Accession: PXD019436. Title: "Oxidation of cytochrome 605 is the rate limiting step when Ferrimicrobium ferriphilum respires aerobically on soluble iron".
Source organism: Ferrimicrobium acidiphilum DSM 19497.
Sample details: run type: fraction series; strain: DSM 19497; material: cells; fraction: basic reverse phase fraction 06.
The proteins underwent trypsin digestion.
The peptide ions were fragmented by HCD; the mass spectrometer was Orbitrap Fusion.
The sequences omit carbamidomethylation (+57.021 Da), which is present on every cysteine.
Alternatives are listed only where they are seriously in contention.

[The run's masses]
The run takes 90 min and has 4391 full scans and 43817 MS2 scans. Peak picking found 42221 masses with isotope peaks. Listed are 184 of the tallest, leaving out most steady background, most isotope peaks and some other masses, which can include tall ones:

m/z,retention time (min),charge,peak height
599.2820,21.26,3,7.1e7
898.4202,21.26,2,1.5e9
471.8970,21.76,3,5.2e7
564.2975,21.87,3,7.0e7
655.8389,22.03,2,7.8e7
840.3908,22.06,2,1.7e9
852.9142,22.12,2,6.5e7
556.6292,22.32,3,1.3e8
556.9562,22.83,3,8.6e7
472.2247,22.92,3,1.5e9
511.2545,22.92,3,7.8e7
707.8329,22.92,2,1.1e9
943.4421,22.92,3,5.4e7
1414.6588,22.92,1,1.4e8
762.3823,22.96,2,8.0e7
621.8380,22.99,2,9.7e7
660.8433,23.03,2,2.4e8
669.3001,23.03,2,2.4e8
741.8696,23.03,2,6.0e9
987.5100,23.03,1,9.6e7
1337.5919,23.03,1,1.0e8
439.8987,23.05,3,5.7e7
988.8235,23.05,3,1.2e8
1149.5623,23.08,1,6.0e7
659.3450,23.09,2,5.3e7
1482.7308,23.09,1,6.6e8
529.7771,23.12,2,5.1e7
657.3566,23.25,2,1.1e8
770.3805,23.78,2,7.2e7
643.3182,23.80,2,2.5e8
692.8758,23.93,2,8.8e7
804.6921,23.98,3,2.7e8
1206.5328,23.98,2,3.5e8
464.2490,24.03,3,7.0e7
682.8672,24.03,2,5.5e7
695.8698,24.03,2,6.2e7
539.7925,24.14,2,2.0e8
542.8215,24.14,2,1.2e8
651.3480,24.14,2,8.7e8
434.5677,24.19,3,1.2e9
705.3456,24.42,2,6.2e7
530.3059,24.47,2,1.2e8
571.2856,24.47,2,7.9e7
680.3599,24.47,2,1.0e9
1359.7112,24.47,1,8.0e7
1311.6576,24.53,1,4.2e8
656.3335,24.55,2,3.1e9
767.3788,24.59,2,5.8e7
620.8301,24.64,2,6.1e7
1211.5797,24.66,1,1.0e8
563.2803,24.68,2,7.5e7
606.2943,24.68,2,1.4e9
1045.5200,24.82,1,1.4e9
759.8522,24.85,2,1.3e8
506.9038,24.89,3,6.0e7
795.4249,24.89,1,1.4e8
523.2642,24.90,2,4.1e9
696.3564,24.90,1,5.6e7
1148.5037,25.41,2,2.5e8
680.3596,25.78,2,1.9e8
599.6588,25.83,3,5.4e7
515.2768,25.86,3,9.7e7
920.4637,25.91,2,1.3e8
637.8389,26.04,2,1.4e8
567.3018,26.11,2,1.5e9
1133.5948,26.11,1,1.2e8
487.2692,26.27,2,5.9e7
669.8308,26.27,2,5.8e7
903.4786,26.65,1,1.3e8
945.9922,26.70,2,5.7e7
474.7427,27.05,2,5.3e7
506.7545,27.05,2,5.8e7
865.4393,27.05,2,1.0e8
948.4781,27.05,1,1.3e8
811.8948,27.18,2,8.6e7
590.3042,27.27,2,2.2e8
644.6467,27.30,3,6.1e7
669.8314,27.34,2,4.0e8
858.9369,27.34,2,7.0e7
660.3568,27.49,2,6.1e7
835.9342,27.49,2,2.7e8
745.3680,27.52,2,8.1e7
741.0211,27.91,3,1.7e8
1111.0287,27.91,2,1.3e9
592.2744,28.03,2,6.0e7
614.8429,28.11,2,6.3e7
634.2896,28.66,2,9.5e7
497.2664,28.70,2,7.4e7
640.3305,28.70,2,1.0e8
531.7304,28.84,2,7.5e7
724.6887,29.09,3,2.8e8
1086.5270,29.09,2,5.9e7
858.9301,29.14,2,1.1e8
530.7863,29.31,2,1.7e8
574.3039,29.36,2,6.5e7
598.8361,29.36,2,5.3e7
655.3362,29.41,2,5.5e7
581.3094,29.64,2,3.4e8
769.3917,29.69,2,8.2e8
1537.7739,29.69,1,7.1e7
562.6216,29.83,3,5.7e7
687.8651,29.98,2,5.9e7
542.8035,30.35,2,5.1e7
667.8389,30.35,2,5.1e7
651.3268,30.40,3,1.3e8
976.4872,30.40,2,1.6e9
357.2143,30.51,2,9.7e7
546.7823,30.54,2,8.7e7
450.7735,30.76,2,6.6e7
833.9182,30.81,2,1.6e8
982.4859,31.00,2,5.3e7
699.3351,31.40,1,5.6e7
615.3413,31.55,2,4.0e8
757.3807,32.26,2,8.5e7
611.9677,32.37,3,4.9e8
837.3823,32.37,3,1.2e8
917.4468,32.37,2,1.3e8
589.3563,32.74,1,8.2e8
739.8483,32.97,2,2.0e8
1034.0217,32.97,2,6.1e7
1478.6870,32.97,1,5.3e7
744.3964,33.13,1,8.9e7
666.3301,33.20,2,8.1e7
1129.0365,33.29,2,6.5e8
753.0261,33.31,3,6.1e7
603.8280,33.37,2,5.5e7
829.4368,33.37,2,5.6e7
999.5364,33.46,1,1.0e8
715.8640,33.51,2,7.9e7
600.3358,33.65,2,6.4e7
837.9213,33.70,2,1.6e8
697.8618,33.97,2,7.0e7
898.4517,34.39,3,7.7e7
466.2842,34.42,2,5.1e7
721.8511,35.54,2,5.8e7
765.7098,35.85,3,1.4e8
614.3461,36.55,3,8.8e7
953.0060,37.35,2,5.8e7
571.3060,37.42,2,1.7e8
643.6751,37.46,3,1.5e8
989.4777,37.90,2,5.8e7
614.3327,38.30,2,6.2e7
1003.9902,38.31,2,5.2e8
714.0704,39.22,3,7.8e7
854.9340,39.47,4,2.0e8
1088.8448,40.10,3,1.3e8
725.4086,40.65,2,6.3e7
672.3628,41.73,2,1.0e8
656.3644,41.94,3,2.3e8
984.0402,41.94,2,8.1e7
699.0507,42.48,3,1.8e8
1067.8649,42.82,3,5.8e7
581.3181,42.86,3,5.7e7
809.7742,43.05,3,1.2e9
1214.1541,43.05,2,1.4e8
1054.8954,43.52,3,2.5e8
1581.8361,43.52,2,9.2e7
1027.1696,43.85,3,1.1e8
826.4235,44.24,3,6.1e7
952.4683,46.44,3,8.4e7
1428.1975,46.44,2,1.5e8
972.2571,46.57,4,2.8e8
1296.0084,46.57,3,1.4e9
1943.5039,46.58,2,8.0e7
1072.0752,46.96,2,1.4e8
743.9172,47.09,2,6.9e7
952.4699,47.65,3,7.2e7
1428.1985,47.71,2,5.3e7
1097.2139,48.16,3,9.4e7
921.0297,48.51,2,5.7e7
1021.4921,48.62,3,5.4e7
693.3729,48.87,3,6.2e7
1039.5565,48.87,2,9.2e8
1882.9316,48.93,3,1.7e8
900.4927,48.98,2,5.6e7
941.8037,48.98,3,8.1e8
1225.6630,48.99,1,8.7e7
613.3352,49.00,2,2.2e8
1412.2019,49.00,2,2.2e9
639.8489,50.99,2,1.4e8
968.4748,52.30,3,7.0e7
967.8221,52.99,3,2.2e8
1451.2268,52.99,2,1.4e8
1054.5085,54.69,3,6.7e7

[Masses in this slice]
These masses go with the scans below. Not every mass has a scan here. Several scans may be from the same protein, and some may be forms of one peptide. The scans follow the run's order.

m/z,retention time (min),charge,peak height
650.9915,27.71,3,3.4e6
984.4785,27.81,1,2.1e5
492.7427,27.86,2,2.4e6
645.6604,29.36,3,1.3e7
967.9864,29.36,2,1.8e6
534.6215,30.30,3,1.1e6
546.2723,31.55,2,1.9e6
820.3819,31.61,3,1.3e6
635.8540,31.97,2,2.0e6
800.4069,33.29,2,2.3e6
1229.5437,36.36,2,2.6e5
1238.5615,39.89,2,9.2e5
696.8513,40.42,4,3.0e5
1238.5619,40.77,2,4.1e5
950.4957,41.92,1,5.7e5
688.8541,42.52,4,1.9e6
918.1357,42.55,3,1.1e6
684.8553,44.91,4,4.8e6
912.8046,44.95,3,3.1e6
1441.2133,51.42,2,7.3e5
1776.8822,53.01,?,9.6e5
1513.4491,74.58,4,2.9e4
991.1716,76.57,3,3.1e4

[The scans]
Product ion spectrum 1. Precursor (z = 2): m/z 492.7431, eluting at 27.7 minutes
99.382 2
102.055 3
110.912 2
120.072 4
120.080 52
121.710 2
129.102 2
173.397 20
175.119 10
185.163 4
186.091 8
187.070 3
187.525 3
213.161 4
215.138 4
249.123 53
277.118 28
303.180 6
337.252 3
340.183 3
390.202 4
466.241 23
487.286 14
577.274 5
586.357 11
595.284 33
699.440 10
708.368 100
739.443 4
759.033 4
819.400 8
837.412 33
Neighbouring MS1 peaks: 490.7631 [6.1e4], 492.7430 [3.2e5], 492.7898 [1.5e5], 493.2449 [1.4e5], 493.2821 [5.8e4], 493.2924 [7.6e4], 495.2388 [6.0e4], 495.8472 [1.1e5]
Likeliest peptide: FELEYQR
ID confidence: 0.99
Protein: Peptide chain release factor 1 (prfA, A0A0D8FWB2)
Marked peaks: {"102.06": "imm. E", "120.08": "imm. F", "175.12": "y(1)", "249.12": "a(2)", "277.12": "b(2)", "303.18": "y(2)", "390.20": "b(3)", "466.24": "y(3)", "577.27": "y(4)-H2O", "595.28": "y(4)", "708.37": "y(5)", "819.40": "y(6)-H2O", "837.41": "y(6)"}

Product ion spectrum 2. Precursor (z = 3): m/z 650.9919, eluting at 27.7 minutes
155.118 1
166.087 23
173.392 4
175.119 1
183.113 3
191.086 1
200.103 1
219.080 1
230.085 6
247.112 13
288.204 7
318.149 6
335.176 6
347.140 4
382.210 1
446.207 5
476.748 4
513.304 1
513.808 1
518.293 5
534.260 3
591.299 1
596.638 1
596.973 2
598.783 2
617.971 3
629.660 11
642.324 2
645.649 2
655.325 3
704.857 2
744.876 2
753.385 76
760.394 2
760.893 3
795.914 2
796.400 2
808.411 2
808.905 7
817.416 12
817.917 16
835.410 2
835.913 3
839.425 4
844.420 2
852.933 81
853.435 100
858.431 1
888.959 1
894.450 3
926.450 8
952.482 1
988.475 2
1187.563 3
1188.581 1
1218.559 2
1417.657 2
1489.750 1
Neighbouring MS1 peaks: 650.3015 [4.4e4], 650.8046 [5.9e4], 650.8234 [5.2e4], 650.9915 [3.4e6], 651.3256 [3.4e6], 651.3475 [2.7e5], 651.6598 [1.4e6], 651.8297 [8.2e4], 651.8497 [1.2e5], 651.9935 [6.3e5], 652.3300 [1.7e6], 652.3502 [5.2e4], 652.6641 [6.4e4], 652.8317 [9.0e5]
Likeliest peptide: VM(ox)AQPVIEDRYDTELR
ID confidence: 0.99
Protein: Hydrolase (FEAC_13250, A0A0D8FVL9)
Marked peaks: {"175.12": "y(1)", "183.11": "b(2)-CH4SO", "191.09": "int. M(ox)A-CO", "200.10": "int. AQ", "219.08": "int. M(ox)A", "247.11": "b(2)", "288.20": "y(2)", "318.15": "b(3)", "347.14": "int. M(ox)AQ", "382.21": "b(4)-CH4SO", "446.21": "b(4)", "476.75": "y(7)^2", "518.29": "y(4)", "534.26": "y(8)^2", "598.78": "y(9)^2", "617.97": "y(15)^3", "629.66": "precursor-CH4SO^3", "642.32": "b(6)", "655.33": "y(10)^2", "704.86": "y(11)^2", "744.88": "y(12)-NH3^2", "753.39": "y(12)^2", "808.41": "y(13)-H2O^2", "808.91": "y(13)-NH3^2", "817.42": "y(13)^2", "817.92": "y(13)^2 M+1", "844.42": "y(14)-NH3^2", "852.93": "y(14)^2", "853.44": "y(14)^2 M+1", "894.45": "y(15)-CH4SO^2", "926.45": "y(15)^2", "952.48": "y(7)"}

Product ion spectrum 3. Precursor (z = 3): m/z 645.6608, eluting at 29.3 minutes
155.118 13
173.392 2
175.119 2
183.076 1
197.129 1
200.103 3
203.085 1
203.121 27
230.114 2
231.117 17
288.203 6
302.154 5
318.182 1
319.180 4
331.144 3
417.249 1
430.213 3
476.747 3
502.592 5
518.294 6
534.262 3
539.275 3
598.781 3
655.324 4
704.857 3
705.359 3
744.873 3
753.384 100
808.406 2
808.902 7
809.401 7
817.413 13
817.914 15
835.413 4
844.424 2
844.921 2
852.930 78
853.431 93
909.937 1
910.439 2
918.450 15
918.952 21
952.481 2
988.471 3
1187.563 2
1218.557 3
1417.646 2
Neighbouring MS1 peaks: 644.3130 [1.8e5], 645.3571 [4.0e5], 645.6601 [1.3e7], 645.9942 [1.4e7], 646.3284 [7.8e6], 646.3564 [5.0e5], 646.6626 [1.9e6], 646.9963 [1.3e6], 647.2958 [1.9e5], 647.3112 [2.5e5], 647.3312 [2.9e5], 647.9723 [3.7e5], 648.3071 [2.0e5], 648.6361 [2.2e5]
Against scan 2, the neutral mass is about 15.99 Da lighter. Recurring here: that scan's y(7)^2, y(8)^2, y(9)^2, y(10)^2, y(11)^2, y(12)^2, y(13)^2 and y(14)^2. Shifted by that mass, divided by the ion's charge: that scan's b(2) to 231.12, b(3) to 302.15, b(4) to 430.21, y(15)^2 to 918.45.
Likeliest peptide: VMAQPVIEDRYDTELR
ID confidence: 0.99
Protein: Hydrolase (FEAC_13250, A0A0D8FVL9)
Marked peaks: {"175.12": "y(1)", "197.13": "int. PV", "200.10": "int. AQ", "203.09": "int. MA", "203.12": "a(2)", "231.12": "b(2)", "288.20": "y(2)", "302.15": "b(3)", "331.14": "int. MAQ", "417.25": "y(3)", "430.21": "b(4)", "476.75": "y(7)^2", "518.29": "y(4)", "534.26": "y(8)^2", "598.78": "y(9)^2", "655.32": "y(10)^2", "704.86": "y(11)^2", "705.36": "y(11)^2 M+1", "744.87": "y(12)-NH3^2", "753.38": "y(12)^2", "808.41": "y(13)-H2O^2", "808.90": "y(13)-NH3^2", "809.40": "y(13)-NH3^2 M+1", "817.41": "y(13)^2", "817.91": "y(13)^2 M+1", "844.42": "y(14)-NH3^2", "844.92": "y(14)-NH3^2 M+1", "852.93": "y(14)^2", "853.43": "y(14)^2 M+1", "909.94": "y(15)-NH3^2", "910.44": "y(15)-NH3^2 M+1", "918.45": "y(15)^2", "918.95": "y(15)^2 M+1", "952.48": "y(7)"}

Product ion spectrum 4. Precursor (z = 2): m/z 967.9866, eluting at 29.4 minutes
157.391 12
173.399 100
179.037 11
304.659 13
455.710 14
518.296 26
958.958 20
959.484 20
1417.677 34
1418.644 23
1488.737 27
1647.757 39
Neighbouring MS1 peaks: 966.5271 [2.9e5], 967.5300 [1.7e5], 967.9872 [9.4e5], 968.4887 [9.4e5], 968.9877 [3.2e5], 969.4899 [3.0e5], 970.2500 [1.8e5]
Likeliest peptide: VMAQPVIEDRYDTELR
ID confidence: 0.60
Protein: Hydrolase (FEAC_13250, A0A0D8FVL9), if the peptide is right
Marked peaks: {"518.30": "y(4)", "959.48": "precursor-NH3^2", "1417.68": "b(12)", "1488.74": "y(12)-NH3", "1647.76": "b(14)"}

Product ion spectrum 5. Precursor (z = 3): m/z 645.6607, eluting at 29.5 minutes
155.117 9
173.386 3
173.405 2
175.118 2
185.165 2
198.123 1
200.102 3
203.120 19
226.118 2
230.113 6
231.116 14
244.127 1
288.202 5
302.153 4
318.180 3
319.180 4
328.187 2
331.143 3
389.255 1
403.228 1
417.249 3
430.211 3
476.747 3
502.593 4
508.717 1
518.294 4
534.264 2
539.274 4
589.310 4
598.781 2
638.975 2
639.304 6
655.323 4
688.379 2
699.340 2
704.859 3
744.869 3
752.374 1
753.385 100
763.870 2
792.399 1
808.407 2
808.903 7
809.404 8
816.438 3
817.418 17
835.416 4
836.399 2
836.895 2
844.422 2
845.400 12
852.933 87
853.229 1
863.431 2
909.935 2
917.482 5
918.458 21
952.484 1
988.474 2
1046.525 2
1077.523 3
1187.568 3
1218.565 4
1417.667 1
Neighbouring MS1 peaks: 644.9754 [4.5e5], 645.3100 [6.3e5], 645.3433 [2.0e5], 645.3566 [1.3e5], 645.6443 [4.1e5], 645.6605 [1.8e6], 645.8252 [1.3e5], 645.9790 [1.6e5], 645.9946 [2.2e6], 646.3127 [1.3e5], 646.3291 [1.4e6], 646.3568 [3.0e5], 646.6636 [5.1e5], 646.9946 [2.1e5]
The same precursor as scan 3 and at about the same time. Recurring here: scan 3's y(8)^2, y(9)^2, y(10)^2, y(11)^2, y(12)^2, y(13)^2, y(14)^2 and y(15)^2.
Likeliest peptide: VMAQPVIEDRYDTELR
ID confidence: 0.99
Protein: Hydrolase (FEAC_13250, A0A0D8FVL9)
Marked peaks: {"175.12": "y(1)", "198.12": "int. QP-CO", "200.10": "int. AQ", "203.12": "a(2)", "226.12": "int. QP", "231.12": "b(2)", "288.20": "y(2)", "302.15": "b(3)", "331.14": "int. MAQ", "417.25": "y(3)", "430.21": "b(4)", "476.75": "y(7)^2", "518.29": "y(4)", "534.26": "y(8)^2", "598.78": "y(9)^2", "655.32": "y(10)^2", "704.86": "y(11)^2", "744.87": "y(12)-NH3^2", "753.39": "y(12)^2", "808.41": "y(13)-H2O^2", "808.90": "y(13)-NH3^2", "809.40": "y(13)-NH3^2 M+1", "817.42": "y(13)^2", "844.42": "y(14)-NH3^2", "852.93": "y(14)^2", "909.94": "y(15)-NH3^2", "918.46": "y(15)^2", "952.48": "y(7)", "1417.67": "b(12)"}

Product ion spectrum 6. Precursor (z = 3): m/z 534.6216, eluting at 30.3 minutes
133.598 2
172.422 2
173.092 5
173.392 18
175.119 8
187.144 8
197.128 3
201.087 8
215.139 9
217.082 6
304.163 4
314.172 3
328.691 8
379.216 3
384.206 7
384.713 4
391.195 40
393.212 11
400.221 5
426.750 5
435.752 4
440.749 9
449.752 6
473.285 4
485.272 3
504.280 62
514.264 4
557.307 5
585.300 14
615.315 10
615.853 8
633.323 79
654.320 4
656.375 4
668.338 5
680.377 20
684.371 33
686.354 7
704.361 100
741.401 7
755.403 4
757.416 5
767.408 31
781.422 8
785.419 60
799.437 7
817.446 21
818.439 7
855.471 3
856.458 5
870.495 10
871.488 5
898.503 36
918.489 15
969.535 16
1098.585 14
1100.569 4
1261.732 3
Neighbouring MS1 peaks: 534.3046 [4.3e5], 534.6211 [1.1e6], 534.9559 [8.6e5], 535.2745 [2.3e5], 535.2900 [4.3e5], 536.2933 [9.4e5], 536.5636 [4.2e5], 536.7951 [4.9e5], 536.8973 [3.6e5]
Likeliest peptide: IDREAVTLAELSER
ID confidence: 0.99
Protein: DNA repair protein RecN (recN, A0A0D8FYB3)
Marked peaks: {"173.09": "int. EA-CO", "175.12": "y(1)", "187.14": "int. TL-CO", "197.13": "int. TL-H2O", "201.09": "int. EA", "215.14": "int. TL", "217.08": "int. SE", "304.16": "y(2)", "314.17": "int. LAE", "384.21": "b(7)-H2O^2", "391.20": "y(3)", "393.21": "b(7)^2", "400.22": "y(7)-H2O^2", "440.75": "b(8)-H2O^2", "449.75": "b(8)^2", "485.27": "b(9)^2", "504.28": "y(4)", "514.26": "b(4)", "557.31": "a(5)", "585.30": "b(5)", "615.32": "y(5)-H2O", "633.32": "y(5)", "656.38": "a(6)", "684.37": "b(6)", "686.35": "y(6)-H2O", "704.36": "y(6)", "767.41": "b(7)-H2O", "785.42": "b(7)", "799.44": "y(7)-H2O", "817.45": "y(7)", "898.50": "b(8)", "918.49": "y(8)", "969.54": "b(9)", "1098.59": "b(10)"}

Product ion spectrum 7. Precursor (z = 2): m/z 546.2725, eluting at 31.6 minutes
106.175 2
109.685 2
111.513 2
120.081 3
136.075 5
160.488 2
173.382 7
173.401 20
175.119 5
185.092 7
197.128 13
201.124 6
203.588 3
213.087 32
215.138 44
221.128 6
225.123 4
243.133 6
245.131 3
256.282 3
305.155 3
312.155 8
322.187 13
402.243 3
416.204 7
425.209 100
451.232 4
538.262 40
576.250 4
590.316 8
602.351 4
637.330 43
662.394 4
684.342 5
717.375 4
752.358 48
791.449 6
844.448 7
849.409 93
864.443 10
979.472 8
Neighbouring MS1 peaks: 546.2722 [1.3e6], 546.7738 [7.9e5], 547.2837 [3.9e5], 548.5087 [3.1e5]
Likeliest peptide: ELPDVSEFR
ID confidence: 0.99
Protein: Glycosyl transferase family 2 (FEAC_13890, A0A0D8FX89)
Marked peaks: {"120.08": "imm. F", "175.12": "y(1)", "185.09": "int. PD-CO", "213.09": "int. PD", "215.14": "a(2)", "225.12": "b(2)-H2O", "243.13": "b(2)", "312.16": "int. PDV", "322.19": "y(2)", "416.20": "y(7)-H2O^2", "425.21": "y(7)^2", "451.23": "y(3)", "538.26": "y(4)", "637.33": "y(5)", "752.36": "y(6)", "849.41": "y(7)"}
Likely interfering peptide: IDFDVEQVK, charge 2, m/z 546.78; its peaks: y(5) 602.35, y(6) 717.38, y(7) 864.44, y(8) 979.47

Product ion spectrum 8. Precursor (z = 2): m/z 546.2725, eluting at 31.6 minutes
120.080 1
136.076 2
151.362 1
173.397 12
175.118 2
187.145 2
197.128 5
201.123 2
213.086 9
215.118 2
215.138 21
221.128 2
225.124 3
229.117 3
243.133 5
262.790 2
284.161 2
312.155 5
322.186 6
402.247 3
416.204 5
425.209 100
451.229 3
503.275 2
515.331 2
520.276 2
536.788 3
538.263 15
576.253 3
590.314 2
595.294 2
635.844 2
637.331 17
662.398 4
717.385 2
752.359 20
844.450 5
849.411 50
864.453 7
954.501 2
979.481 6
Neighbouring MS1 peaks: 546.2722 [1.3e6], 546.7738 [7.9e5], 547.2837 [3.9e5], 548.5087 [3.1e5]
The same precursor as scan 7 and at about the same time. Recurring here: that scan's y(1), y(2), y(3), y(4), y(5), y(6), y(7) and y(7)^2.
Likeliest peptide: ELPDVSEFR
ID confidence: 0.99
Protein: Glycosyl transferase family 2 (FEAC_13890, A0A0D8FX89)
Marked peaks: {"120.08": "imm. F", "175.12": "y(1)", "213.09": "int. PD", "215.14": "a(2)", "225.12": "b(2)-H2O", "243.13": "b(2)", "312.16": "int. PDV", "322.19": "y(2)", "416.20": "y(7)-H2O^2", "425.21": "y(7)^2", "451.23": "y(3)", "538.26": "y(4)", "637.33": "y(5)", "752.36": "y(6)", "849.41": "y(7)"}

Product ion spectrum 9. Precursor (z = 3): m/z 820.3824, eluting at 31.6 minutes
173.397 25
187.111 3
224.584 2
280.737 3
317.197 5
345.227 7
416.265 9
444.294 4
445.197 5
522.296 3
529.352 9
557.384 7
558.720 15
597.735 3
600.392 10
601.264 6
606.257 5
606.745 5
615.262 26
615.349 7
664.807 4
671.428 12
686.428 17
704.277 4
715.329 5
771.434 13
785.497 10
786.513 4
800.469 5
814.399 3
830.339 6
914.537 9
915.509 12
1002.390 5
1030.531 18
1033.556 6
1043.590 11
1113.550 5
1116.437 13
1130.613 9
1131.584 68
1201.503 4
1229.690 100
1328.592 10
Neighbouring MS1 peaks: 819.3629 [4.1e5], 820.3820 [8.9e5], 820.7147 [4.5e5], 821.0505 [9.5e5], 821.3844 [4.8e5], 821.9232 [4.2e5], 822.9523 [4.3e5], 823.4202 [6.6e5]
Likeliest peptide: MHASVSGCGDNLVTDDEAAIVAAR
ID confidence: 0.99
Protein: Methylmalonyl-CoA carboxyltransferase 12S subunit (FEAC_22110, A0A0D8FUT2)
Marked peaks: {"187.11": "int. SV", "317.20": "y(3)", "416.27": "y(4)", "529.35": "y(5)", "558.72": "b(11)^2", "600.39": "y(6)", "606.26": "b(12)-H2O^2", "606.75": "b(12)-NH3^2", "615.26": "b(12)^2", "664.81": "b(13)^2", "671.43": "y(7)", "715.33": "b(14)^2", "800.47": "y(8)", "814.40": "precursor-H2O^3", "830.34": "b(8)", "915.51": "y(9)", "1002.39": "b(10)", "1030.53": "y(10)", "1116.44": "b(11)", "1131.58": "y(11)", "1328.59": "b(13)"}

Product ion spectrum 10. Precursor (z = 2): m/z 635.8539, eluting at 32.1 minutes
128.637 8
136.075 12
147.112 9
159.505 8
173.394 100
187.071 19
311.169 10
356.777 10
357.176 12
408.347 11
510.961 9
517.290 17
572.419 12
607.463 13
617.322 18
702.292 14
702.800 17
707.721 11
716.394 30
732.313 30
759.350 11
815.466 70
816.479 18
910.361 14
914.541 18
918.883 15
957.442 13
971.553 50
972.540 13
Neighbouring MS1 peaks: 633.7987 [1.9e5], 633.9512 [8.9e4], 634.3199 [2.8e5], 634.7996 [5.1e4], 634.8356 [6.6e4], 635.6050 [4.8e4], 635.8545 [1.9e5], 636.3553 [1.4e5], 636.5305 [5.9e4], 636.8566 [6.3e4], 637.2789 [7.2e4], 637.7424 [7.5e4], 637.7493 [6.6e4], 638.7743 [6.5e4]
Likeliest peptide: GELGVVVNNLQ(deam)K
ID confidence: 0.45
Next best: GELGVVVN(deam)NLQK (0.25); GELGVVVNN(deam)LQK (0.25)
These differ only in where the modification sits.
Protein: Hydrolase (FEAC_13250, A0A0D8FVL9)
Marked peaks (top candidate): {"147.11": "y(1)", "187.07": "b(2)", "357.18": "b(4)", "617.32": "y(5)", "716.39": "y(6)", "815.47": "y(7)", "914.54": "y(8)", "971.55": "y(9)"}

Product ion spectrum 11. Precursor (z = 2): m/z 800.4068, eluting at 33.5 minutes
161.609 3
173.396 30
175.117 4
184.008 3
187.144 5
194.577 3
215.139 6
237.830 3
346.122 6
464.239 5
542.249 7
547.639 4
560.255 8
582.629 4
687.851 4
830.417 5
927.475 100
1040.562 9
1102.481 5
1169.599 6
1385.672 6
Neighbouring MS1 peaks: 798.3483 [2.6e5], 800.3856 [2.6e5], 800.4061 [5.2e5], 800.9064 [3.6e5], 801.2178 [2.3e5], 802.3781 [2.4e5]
Likeliest peptide: TLSEEIPPMADQIR
ID confidence: 0.90
Protein: Gamma-aminobutyraldehyde dehydrogenase (prr, A0A0D8FY51)
Marked peaks: {"175.12": "y(1)", "187.14": "a(2)", "215.14": "b(2)", "346.12": "int. SEE", "464.24": "y(8)^2", "542.25": "b(5)-H2O", "560.26": "b(5)", "830.42": "y(7)", "927.48": "y(8)", "1040.56": "y(9)", "1169.60": "y(10)", "1385.67": "y(12)"}

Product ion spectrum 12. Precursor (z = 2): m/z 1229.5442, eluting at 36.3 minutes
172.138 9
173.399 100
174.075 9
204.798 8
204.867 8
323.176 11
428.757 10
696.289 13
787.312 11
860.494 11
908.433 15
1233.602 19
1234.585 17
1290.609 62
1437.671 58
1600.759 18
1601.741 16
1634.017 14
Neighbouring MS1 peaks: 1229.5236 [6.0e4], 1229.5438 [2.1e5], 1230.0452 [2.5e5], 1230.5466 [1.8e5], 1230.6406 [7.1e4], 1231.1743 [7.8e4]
Likeliest peptide: VGSPSEDDAYFGPLN(deam)NVNQYDR
ID confidence: 0.55
Next best: VGSPSEDDAYFGPLNNVNQ(deam)YDR (0.15); VGSPSEDDAYFGPLNNVN(deam)QYDR (0.15)
These differ only in where the modification sits.
Protein: Gamma-aminobutyraldehyde dehydrogenase (prr, A0A0D8FY51)
Marked peaks (top candidate): {"323.18": "b(4)-H2O", "787.31": "b(8)", "908.43": "y(7)", "1233.60": "y(10)", "1290.61": "y(11)", "1437.67": "y(12)", "1600.76": "y(13)"}

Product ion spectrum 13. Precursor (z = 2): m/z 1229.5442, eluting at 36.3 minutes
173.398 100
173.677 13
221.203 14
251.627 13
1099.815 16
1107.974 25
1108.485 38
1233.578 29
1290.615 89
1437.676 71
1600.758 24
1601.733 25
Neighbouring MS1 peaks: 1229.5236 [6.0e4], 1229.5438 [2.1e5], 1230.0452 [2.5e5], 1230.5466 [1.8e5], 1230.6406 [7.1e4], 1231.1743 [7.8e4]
Likeliest peptide: VGSPSEDDAYFGPLNNVNQ(deam)YDR
ID confidence: 0.15
Next best: VGSPSEDDAYFGPLNNVN(deam)QYDR (0.15); VGSPSEDDAYFGPLNN(deam)VNQYDR (0.15); VGSPSEDDAYFGPLN(deam)NVNQYDR (0.10)
These differ only in where the modification sits.
Protein: Gamma-aminobutyraldehyde dehydrogenase (prr, A0A0D8FY51), if the peptide is right
Marked peaks (top candidate): {"1107.97": "y(19)^2", "1108.49": "y(19)^2 M+1", "1233.58": "y(10)", "1290.62": "y(11)", "1437.68": "y(12)", "1600.76": "y(13)"}

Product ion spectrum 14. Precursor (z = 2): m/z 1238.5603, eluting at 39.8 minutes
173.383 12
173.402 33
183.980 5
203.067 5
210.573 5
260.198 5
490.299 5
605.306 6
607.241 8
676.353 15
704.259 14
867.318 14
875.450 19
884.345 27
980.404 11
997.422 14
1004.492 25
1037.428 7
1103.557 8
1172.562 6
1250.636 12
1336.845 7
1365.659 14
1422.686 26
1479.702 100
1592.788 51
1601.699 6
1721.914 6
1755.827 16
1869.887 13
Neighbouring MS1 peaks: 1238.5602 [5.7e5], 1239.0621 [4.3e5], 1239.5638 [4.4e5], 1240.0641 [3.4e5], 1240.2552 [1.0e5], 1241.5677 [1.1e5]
Likeliest peptide: SDQ(deam)FQNYIGGDFVEAQADETLK
ID confidence: 0.70
Next best: SDQFQ(deam)NYIGGDFVEAQADETLK (0.25)
These differ only in where the modification sits.
Protein: Gamma-aminobutyraldehyde dehydrogenase (prr, A0A0D8FY51)
Marked peaks (top candidate): {"203.07": "b(2)", "260.20": "y(2)", "607.24": "b(5)", "676.35": "y(6)", "704.26": "b(6)-NH3", "867.32": "b(7)-NH3", "875.45": "y(8)", "884.35": "b(7)", "980.40": "b(8)-NH3", "997.42": "b(8)", "1004.49": "y(9)", "1037.43": "b(9)-NH3", "1103.56": "y(10)", "1250.64": "y(11)", "1365.66": "y(12)", "1422.69": "y(13)", "1479.70": "y(14)", "1592.79": "y(15)", "1601.70": "b(14)", "1755.83": "y(16)", "1869.89": "y(17)"}

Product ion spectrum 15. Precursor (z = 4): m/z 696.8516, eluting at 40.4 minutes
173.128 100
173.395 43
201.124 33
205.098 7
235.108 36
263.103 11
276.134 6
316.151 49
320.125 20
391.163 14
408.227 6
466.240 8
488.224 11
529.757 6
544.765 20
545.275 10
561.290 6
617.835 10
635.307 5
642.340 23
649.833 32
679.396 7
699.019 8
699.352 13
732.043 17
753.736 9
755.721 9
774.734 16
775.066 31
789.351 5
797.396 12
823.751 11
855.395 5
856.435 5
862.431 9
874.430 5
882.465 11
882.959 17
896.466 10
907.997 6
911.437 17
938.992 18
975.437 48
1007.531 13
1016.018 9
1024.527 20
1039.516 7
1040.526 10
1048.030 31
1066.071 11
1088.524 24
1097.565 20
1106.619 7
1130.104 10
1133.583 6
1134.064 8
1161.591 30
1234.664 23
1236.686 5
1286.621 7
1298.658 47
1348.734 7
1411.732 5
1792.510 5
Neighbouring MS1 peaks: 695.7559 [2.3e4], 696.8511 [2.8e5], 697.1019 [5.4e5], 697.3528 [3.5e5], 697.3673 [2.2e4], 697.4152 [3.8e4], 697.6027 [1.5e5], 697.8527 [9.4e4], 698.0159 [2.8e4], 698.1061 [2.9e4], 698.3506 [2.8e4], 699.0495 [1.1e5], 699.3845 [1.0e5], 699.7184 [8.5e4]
Likeliest peptide: SLDFGAVW(diox)INTHIPIIGEM(ox)PHGGFK
ID confidence: 0.90
Protein: Gamma-aminobutyraldehyde dehydrogenase (prr, A0A0D8FY51)
Marked peaks: {"173.13": "a(2)", "201.12": "b(2)", "205.10": "int. FG", "235.11": "int. DF-CO", "263.10": "int. DF", "276.13": "int. FGA", "316.15": "b(3)", "320.13": "int. DFG", "391.16": "int. DFGA", "408.23": "y(4)", "466.24": "int. INTH", "488.22": "y(9)^2", "544.77": "y(10)^2", "545.28": "int. VW(diox)IN", "617.84": "y(12)-CH4SO^2", "642.34": "y(6)", "649.83": "y(12)^2", "699.02": "y(18)^3", "699.35": "y(18)^3 M+1", "732.04": "y(19)^3", "755.72": "y(20)^3", "774.73": "y(21)^3", "775.07": "y(21)^3 M+1", "823.75": "y(22)^3", "896.47": "b(16)-H2O^2", "911.44": "y(9)-CH4SO", "938.99": "y(17)^2", "975.44": "y(9)", "1024.53": "y(10)-CH4SO", "1039.52": "y(18)-NH3^2", "1048.03": "y(18)^2", "1088.52": "y(10)", "1097.57": "y(19)^2", "1161.59": "y(21)^2", "1234.66": "y(12)-CH4SO", "1298.66": "y(12)", "1411.73": "y(13)"}

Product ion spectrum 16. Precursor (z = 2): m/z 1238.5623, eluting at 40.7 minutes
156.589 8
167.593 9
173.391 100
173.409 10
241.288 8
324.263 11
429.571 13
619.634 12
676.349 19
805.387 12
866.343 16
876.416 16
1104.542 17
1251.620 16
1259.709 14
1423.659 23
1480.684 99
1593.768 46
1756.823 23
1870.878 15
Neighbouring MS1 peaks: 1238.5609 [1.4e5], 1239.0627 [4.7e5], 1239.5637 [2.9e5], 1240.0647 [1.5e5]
Likeliest peptide: SDQFQNYIGGDFVEAQ(deam)ADETLK
ID confidence: 0.90
Protein: Gamma-aminobutyraldehyde dehydrogenase (prr, A0A0D8FY51)
Marked peaks: {"676.35": "y(6)", "805.39": "y(7)", "866.34": "b(7)-NH3", "876.42": "y(8)", "1104.54": "y(10)", "1251.62": "y(11)", "1423.66": "y(13)", "1480.68": "y(14)", "1593.77": "y(15)", "1756.82": "y(16)", "1870.88": "y(17)"}

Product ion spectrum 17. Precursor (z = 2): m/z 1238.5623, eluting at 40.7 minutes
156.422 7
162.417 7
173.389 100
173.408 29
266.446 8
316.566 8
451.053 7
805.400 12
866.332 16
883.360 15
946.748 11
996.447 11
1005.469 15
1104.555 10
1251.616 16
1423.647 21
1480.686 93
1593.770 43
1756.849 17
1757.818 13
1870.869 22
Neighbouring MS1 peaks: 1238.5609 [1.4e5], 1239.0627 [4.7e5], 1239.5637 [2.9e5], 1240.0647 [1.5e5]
Same precursor as scan 16 and at about the same time. Shared peaks include that scan's y(7), y(10), y(11), y(13), y(14), y(15), y(16) and y(17).
Likeliest peptide: SDQFQNYIGGDFVEAQ(deam)ADETLK
ID confidence: 0.80
Protein: Gamma-aminobutyraldehyde dehydrogenase (prr, A0A0D8FY51), if the peptide is right
Marked peaks: {"805.40": "y(7)", "866.33": "b(7)-NH3", "883.36": "b(7)", "996.45": "b(8)", "1005.47": "y(9)", "1104.56": "y(10)", "1251.62": "y(11)", "1423.65": "y(13)", "1480.69": "y(14)", "1593.77": "y(15)", "1756.85": "y(16)", "1870.87": "y(17)"}

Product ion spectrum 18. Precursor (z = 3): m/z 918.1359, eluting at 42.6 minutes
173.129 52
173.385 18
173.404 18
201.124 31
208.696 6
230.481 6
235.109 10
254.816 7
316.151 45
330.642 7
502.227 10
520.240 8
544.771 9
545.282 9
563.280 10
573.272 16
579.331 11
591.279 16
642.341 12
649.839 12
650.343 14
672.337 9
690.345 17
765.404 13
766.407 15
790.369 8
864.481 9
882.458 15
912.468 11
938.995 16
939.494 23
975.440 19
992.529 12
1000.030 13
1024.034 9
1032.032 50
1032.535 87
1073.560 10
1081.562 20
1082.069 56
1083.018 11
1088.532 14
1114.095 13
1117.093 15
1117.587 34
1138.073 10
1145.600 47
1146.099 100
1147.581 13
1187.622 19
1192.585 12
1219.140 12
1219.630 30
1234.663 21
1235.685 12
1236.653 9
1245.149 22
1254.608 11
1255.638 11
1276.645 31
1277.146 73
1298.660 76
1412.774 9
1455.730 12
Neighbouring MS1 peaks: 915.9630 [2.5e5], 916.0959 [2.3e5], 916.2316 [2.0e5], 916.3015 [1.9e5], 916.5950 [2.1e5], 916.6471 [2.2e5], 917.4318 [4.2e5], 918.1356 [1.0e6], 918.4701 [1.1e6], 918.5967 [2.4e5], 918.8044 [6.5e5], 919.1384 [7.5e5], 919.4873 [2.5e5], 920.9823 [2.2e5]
Against scan 15, the neutral mass is about 31.99 Da lighter. Shared peaks include that scan's b(3), y(6), y(9), y(10), y(10)^2, y(12), y(12)^2 and y(17)^2. Shifted by that mass, divided by the ion's charge: scan 15's y(18)^2 to 1032.03, y(19)^2 to 1081.56, y(21)^2 to 1145.60.
Likeliest peptide: SLDFGAVWINTHIPIIGEM(ox)PHGGFK
ID confidence: 0.99
Protein: Gamma-aminobutyraldehyde dehydrogenase (prr, A0A0D8FY51)
Marked peaks: {"173.13": "a(2)", "201.12": "b(2)", "316.15": "b(3)", "502.23": "b(5)-H2O", "520.24": "b(5)", "544.77": "y(10)^2", "545.28": "y(5)", "563.28": "a(6)", "573.27": "b(6)-H2O", "591.28": "b(6)", "642.34": "y(6)", "649.84": "y(12)^2", "650.34": "y(12)^2 M+1", "672.34": "b(7)-H2O", "690.35": "b(7)", "882.46": "y(16)^2", "912.47": "precursor-NH3^3", "939.00": "y(17)^2", "939.49": "y(17)^2 M+1", "975.44": "y(9)", "1000.03": "y(18)-CH4SO^2", "1032.03": "y(18)^2", "1032.54": "y(18)^2 M+1", "1081.56": "y(19)^2", "1088.53": "y(10)", "1117.09": "y(20)^2", "1117.59": "y(20)^2 M+1", "1145.60": "y(21)^2", "1146.10": "y(21)^2 M+1", "1192.59": "b(22)-H2O^2", "1219.14": "y(22)^2", "1234.66": "y(12)-CH4SO", "1276.65": "y(23)^2", "1277.15": "y(23)^2 M+1", "1298.66": "y(12)"}

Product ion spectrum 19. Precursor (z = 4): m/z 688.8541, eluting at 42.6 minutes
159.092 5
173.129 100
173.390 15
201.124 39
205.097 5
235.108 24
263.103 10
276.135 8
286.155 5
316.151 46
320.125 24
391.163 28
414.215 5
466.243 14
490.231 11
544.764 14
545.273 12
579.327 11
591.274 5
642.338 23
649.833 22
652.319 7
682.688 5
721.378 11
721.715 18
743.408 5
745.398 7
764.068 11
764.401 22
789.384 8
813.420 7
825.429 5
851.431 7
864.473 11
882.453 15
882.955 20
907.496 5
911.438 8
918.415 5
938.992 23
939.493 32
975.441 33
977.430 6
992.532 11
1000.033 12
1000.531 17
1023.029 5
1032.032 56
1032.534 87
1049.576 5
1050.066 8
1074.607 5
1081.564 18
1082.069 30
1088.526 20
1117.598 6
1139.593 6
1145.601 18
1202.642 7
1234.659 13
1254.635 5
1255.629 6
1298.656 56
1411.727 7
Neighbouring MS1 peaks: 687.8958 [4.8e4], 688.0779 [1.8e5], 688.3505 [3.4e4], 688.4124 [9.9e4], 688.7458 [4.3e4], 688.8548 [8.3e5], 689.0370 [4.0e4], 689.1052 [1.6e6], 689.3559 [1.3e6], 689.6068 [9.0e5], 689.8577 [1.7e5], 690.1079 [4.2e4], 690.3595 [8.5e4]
The same neutral mass as scan 18, in a different charge state and at about the same time. The peaks in common include that scan's y(10)^2, y(12), y(12)^2, y(16)^2, y(17)^2, y(18)^2, y(19)^2 and y(21)^2.
Likeliest peptide: SLDFGAVWINTHIPIIGEM(ox)PHGGFK
ID confidence: 0.99
Protein: Gamma-aminobutyraldehyde dehydrogenase (prr, A0A0D8FY51)
Marked peaks: {"159.09": "imm. W", "173.13": "a(2)", "201.12": "b(2)", "205.10": "int. FG", "235.11": "int. DF-CO", "263.10": "int. DF", "276.14": "int. FGA", "286.16": "int. VW", "316.15": "b(3)", "320.13": "int. DFG", "391.16": "int. DFGA", "414.22": "int. WIN", "466.24": "int. INTH", "544.76": "y(10)^2", "591.27": "b(6)", "642.34": "y(6)", "649.83": "y(12)^2", "721.38": "y(19)^3", "721.72": "y(19)^3 M+1", "764.07": "y(21)^3", "764.40": "y(21)^3 M+1", "789.38": "y(7)", "825.43": "y(15)^2", "851.43": "y(23)^3", "882.45": "y(16)^2", "882.96": "y(16)^2 M+1", "911.44": "y(9)-CH4SO", "918.42": "y(8)", "938.99": "y(17)^2", "939.49": "y(17)^2 M+1", "975.44": "y(9)", "1000.03": "y(18)-CH4SO^2", "1000.53": "y(18)-CH4SO^2 M+1", "1023.03": "y(18)-H2O^2", "1032.03": "y(18)^2", "1032.53": "y(18)^2 M+1", "1081.56": "y(19)^2", "1082.07": "y(19)^2 M+1", "1088.53": "y(10)", "1145.60": "y(21)^2", "1234.66": "y(12)-CH4SO", "1298.66": "y(12)", "1411.73": "y(13)"}

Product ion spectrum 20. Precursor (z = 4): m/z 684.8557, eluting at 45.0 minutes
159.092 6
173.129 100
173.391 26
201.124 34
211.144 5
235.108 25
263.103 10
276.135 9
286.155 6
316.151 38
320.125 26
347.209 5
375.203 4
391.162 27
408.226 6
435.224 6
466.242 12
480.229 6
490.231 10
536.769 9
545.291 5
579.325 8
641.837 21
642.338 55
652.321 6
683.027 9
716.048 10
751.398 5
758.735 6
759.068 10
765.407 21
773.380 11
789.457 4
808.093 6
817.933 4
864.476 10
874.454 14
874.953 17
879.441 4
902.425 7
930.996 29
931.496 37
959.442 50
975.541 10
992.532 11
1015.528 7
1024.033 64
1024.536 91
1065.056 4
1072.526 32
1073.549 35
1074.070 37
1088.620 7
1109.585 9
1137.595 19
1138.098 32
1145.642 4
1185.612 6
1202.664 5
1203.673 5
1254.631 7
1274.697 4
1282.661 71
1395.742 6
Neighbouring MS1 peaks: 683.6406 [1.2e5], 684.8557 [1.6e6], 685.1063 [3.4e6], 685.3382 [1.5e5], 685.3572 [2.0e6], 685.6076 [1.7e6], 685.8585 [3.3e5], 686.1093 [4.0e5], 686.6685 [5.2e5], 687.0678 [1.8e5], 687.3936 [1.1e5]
Relative to scan 18, the neutral mass is about 15.99 Da lighter. The peaks in common include scan 18's b(2), b(3) and y(6). Shifted by that mass, divided by the ion's charge: that scan's y(9) to 959.44, y(10) to 1072.53, y(10)^2 to 536.77, y(12) to 1282.66, y(12)^2 to 641.84.
Likeliest peptide: SLDFGAVWINTHIPIIGEMPHGGFK
ID confidence: 0.99
Protein: Gamma-aminobutyraldehyde dehydrogenase (prr, A0A0D8FY51)
Marked peaks: {"159.09": "imm. W", "173.13": "a(2)", "201.12": "b(2)", "211.14": "int. IP", "235.11": "int. DF-CO", "263.10": "int. DF", "276.14": "int. FGA", "286.16": "int. VW", "316.15": "b(3)", "320.13": "int. DFG", "375.20": "int. FGAV", "391.16": "int. DFGA", "408.23": "y(4)", "466.24": "int. INTH", "480.23": "y(9)^2", "536.77": "y(10)^2", "641.84": "y(12)^2", "642.34": "y(6)", "683.03": "y(18)^3", "716.05": "y(19)^3", "758.74": "y(21)^3", "759.07": "y(21)^3 M+1", "773.38": "y(7)", "874.45": "y(16)^2", "874.95": "y(16)^2 M+1", "902.43": "y(8)", "931.00": "y(17)^2", "931.50": "y(17)^2 M+1", "959.44": "y(9)", "1015.53": "y(18)-NH3^2", "1024.03": "y(18)^2", "1024.54": "y(18)^2 M+1", "1065.06": "y(19)-NH3^2", "1072.53": "y(10)", "1137.60": "y(21)^2", "1138.10": "y(21)^2 M+1", "1185.61": "y(11)", "1282.66": "y(12)", "1395.74": "y(13)"}

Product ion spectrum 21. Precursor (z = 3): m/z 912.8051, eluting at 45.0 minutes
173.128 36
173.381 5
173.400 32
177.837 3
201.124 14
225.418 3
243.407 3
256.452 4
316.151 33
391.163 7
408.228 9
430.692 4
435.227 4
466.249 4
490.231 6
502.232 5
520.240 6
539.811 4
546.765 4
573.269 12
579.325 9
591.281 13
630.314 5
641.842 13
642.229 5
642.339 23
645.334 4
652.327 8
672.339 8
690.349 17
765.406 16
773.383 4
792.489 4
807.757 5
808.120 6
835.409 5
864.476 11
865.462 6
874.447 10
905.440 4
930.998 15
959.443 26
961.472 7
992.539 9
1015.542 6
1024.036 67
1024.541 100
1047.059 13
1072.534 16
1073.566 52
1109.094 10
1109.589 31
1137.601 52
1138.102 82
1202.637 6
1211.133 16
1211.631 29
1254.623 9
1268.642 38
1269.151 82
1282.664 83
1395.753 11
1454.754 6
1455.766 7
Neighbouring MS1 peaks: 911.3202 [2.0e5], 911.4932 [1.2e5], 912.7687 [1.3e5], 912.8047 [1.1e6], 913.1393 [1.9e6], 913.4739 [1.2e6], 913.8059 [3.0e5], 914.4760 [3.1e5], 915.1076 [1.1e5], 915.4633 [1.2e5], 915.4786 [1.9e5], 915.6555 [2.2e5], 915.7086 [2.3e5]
The same neutral mass as scan 20, at another charge and at about the same time. The peaks in common include that scan's y(10), y(12), y(12)^2, y(13), y(16)^2, y(17)^2, y(18)^2 and y(21)^2.
Likeliest peptide: SLDFGAVWINTHIPIIGEMPHGGFK
ID confidence: 0.99
Protein: Gamma-aminobutyraldehyde dehydrogenase (prr, A0A0D8FY51)
Marked peaks: {"173.13": "a(2)", "201.12": "b(2)", "316.15": "b(3)", "391.16": "int. DFGA", "408.23": "y(4)", "502.23": "b(5)-H2O", "520.24": "b(5)", "573.27": "b(6)-H2O", "591.28": "b(6)", "641.84": "y(12)^2", "642.34": "y(6)", "672.34": "b(7)-H2O", "690.35": "b(7)", "773.38": "y(7)", "807.76": "y(22)^3", "874.45": "y(16)^2", "931.00": "y(17)^2", "959.44": "y(9)", "1024.04": "y(18)^2", "1024.54": "y(18)^2 M+1", "1072.53": "y(10)", "1073.57": "y(19)^2", "1109.09": "y(20)^2", "1137.60": "y(21)^2", "1138.10": "y(21)^2 M+1", "1202.64": "y(22)-NH3^2", "1211.13": "y(22)^2", "1211.63": "y(22)^2 M+1", "1268.64": "y(23)^2", "1269.15": "y(23)^2 M+1", "1282.66": "y(12)", "1395.75": "y(13)", "1454.75": "b(13)", "1455.77": "b(13) M+1"}

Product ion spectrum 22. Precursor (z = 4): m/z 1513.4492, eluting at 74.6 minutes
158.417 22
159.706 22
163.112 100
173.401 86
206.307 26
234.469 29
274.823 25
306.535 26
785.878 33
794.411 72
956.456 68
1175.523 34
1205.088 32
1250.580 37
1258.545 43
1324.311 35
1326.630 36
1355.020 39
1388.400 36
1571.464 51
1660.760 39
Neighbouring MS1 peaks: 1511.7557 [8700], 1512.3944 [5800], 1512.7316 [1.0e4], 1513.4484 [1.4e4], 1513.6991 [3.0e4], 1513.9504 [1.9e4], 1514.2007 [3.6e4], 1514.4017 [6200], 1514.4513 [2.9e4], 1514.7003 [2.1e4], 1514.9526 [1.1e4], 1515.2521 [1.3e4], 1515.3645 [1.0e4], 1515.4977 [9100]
Likeliest peptide: no confident match

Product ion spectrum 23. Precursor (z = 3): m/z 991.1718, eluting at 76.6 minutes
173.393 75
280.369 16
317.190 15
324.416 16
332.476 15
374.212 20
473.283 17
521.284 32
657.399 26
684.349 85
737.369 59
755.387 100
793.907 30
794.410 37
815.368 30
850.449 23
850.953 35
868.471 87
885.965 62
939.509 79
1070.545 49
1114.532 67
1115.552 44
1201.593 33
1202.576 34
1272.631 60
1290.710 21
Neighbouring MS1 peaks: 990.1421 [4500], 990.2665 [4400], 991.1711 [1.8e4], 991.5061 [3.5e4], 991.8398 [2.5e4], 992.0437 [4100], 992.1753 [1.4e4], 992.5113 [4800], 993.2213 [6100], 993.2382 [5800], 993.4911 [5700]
Likeliest peptide: QDWQSGIWLPVYLLAMMAIAYFGAAR
ID confidence: 0.90
Protein: Aspartate-proton symporter (yveA1, A0A0D8FWH4)
Marked peaks: {"317.19": "y(3)", "374.21": "y(4)", "521.28": "y(5)", "657.40": "int. PVYLLA", "684.35": "y(6)", "755.39": "y(7)", "815.37": "b(7)", "868.47": "y(8)", "939.51": "y(9)", "1070.55": "y(10)", "1114.53": "b(9)", "1201.59": "y(11)", "1272.63": "y(12)"}

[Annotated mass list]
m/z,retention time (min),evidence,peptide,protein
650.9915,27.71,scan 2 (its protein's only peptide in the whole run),VM(ox)AQPVIEDRYDTELR,Hydrolase (A0A0D8FVL9) (rests on one peptide)
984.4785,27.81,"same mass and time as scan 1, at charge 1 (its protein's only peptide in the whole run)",FELEYQR,prfA (rests on one peptide)
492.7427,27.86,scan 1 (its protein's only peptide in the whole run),FELEYQR,prfA (rests on one peptide)
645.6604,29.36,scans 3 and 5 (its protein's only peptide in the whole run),VMAQPVIEDRYDTELR,Hydrolase (A0A0D8FVL9) (rests on one peptide)
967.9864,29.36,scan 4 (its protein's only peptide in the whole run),VMAQPVIEDRYDTELR (uncertain),"Hydrolase (A0A0D8FVL9), if the peptide is right (rests on one peptide)"
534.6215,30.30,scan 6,IDREAVTLAELSER,recN
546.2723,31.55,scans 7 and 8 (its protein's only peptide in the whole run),ELPDVSEFR,Glycosyl transferase family 2 (A0A0D8FX89) (rests on one peptide)
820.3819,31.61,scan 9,MHASVSGCGDNLVTDDEAAIVAAR,Methylmalonyl-CoA carboxyltransferase 12S subunit (A0A0D8FUT2)
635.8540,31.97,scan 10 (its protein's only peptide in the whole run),GELGVVVNNLQ(deam)K (site uncertain),Hydrolase (A0A0D8FVL9) (rests on one peptide)
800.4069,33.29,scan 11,TLSEEIPPMADQIR,prr
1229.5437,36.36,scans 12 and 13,VGSPSEDDAYFGPLN(deam)NVNQYDR (site uncertain),prr
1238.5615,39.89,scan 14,SDQ(deam)FQNYIGGDFVEAQADETLK (site uncertain),prr
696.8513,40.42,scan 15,SLDFGAVW(diox)INTHIPIIGEM(ox)PHGGFK,prr
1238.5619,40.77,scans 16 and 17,SDQFQNYIGGDFVEAQ(deam)ADETLK,prr
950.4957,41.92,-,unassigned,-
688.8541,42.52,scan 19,SLDFGAVWINTHIPIIGEM(ox)PHGGFK,prr
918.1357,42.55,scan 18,SLDFGAVWINTHIPIIGEM(ox)PHGGFK,prr
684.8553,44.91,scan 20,SLDFGAVWINTHIPIIGEMPHGGFK,prr
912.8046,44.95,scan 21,SLDFGAVWINTHIPIIGEMPHGGFK,prr
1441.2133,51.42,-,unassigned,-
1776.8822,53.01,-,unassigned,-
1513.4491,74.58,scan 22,unassigned,-
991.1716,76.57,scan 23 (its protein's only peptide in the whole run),QDWQSGIWLPVYLLAMMAIAYFGAAR,yveA1 (rests on one peptide)

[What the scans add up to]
- Scans 2, 3, 5 and 10: 2 peptides of Hydrolase (FEAC_13250, A0A0D8FVL9). These scans cover residues 180-191 and 217-232 of its 391 residues. Scan 4 may belong here too.
- Scans 11, 12, 14, 15, 16, 18, 19, 20 and 21: 4 peptides of Gamma-aminobutyraldehyde dehydrogenase (prr, A0A0D8FY51). These scans cover residues 2-23, 99-112, 311-332 and 424-448 of its 477 residues. Scans 13 and 17 may belong here too.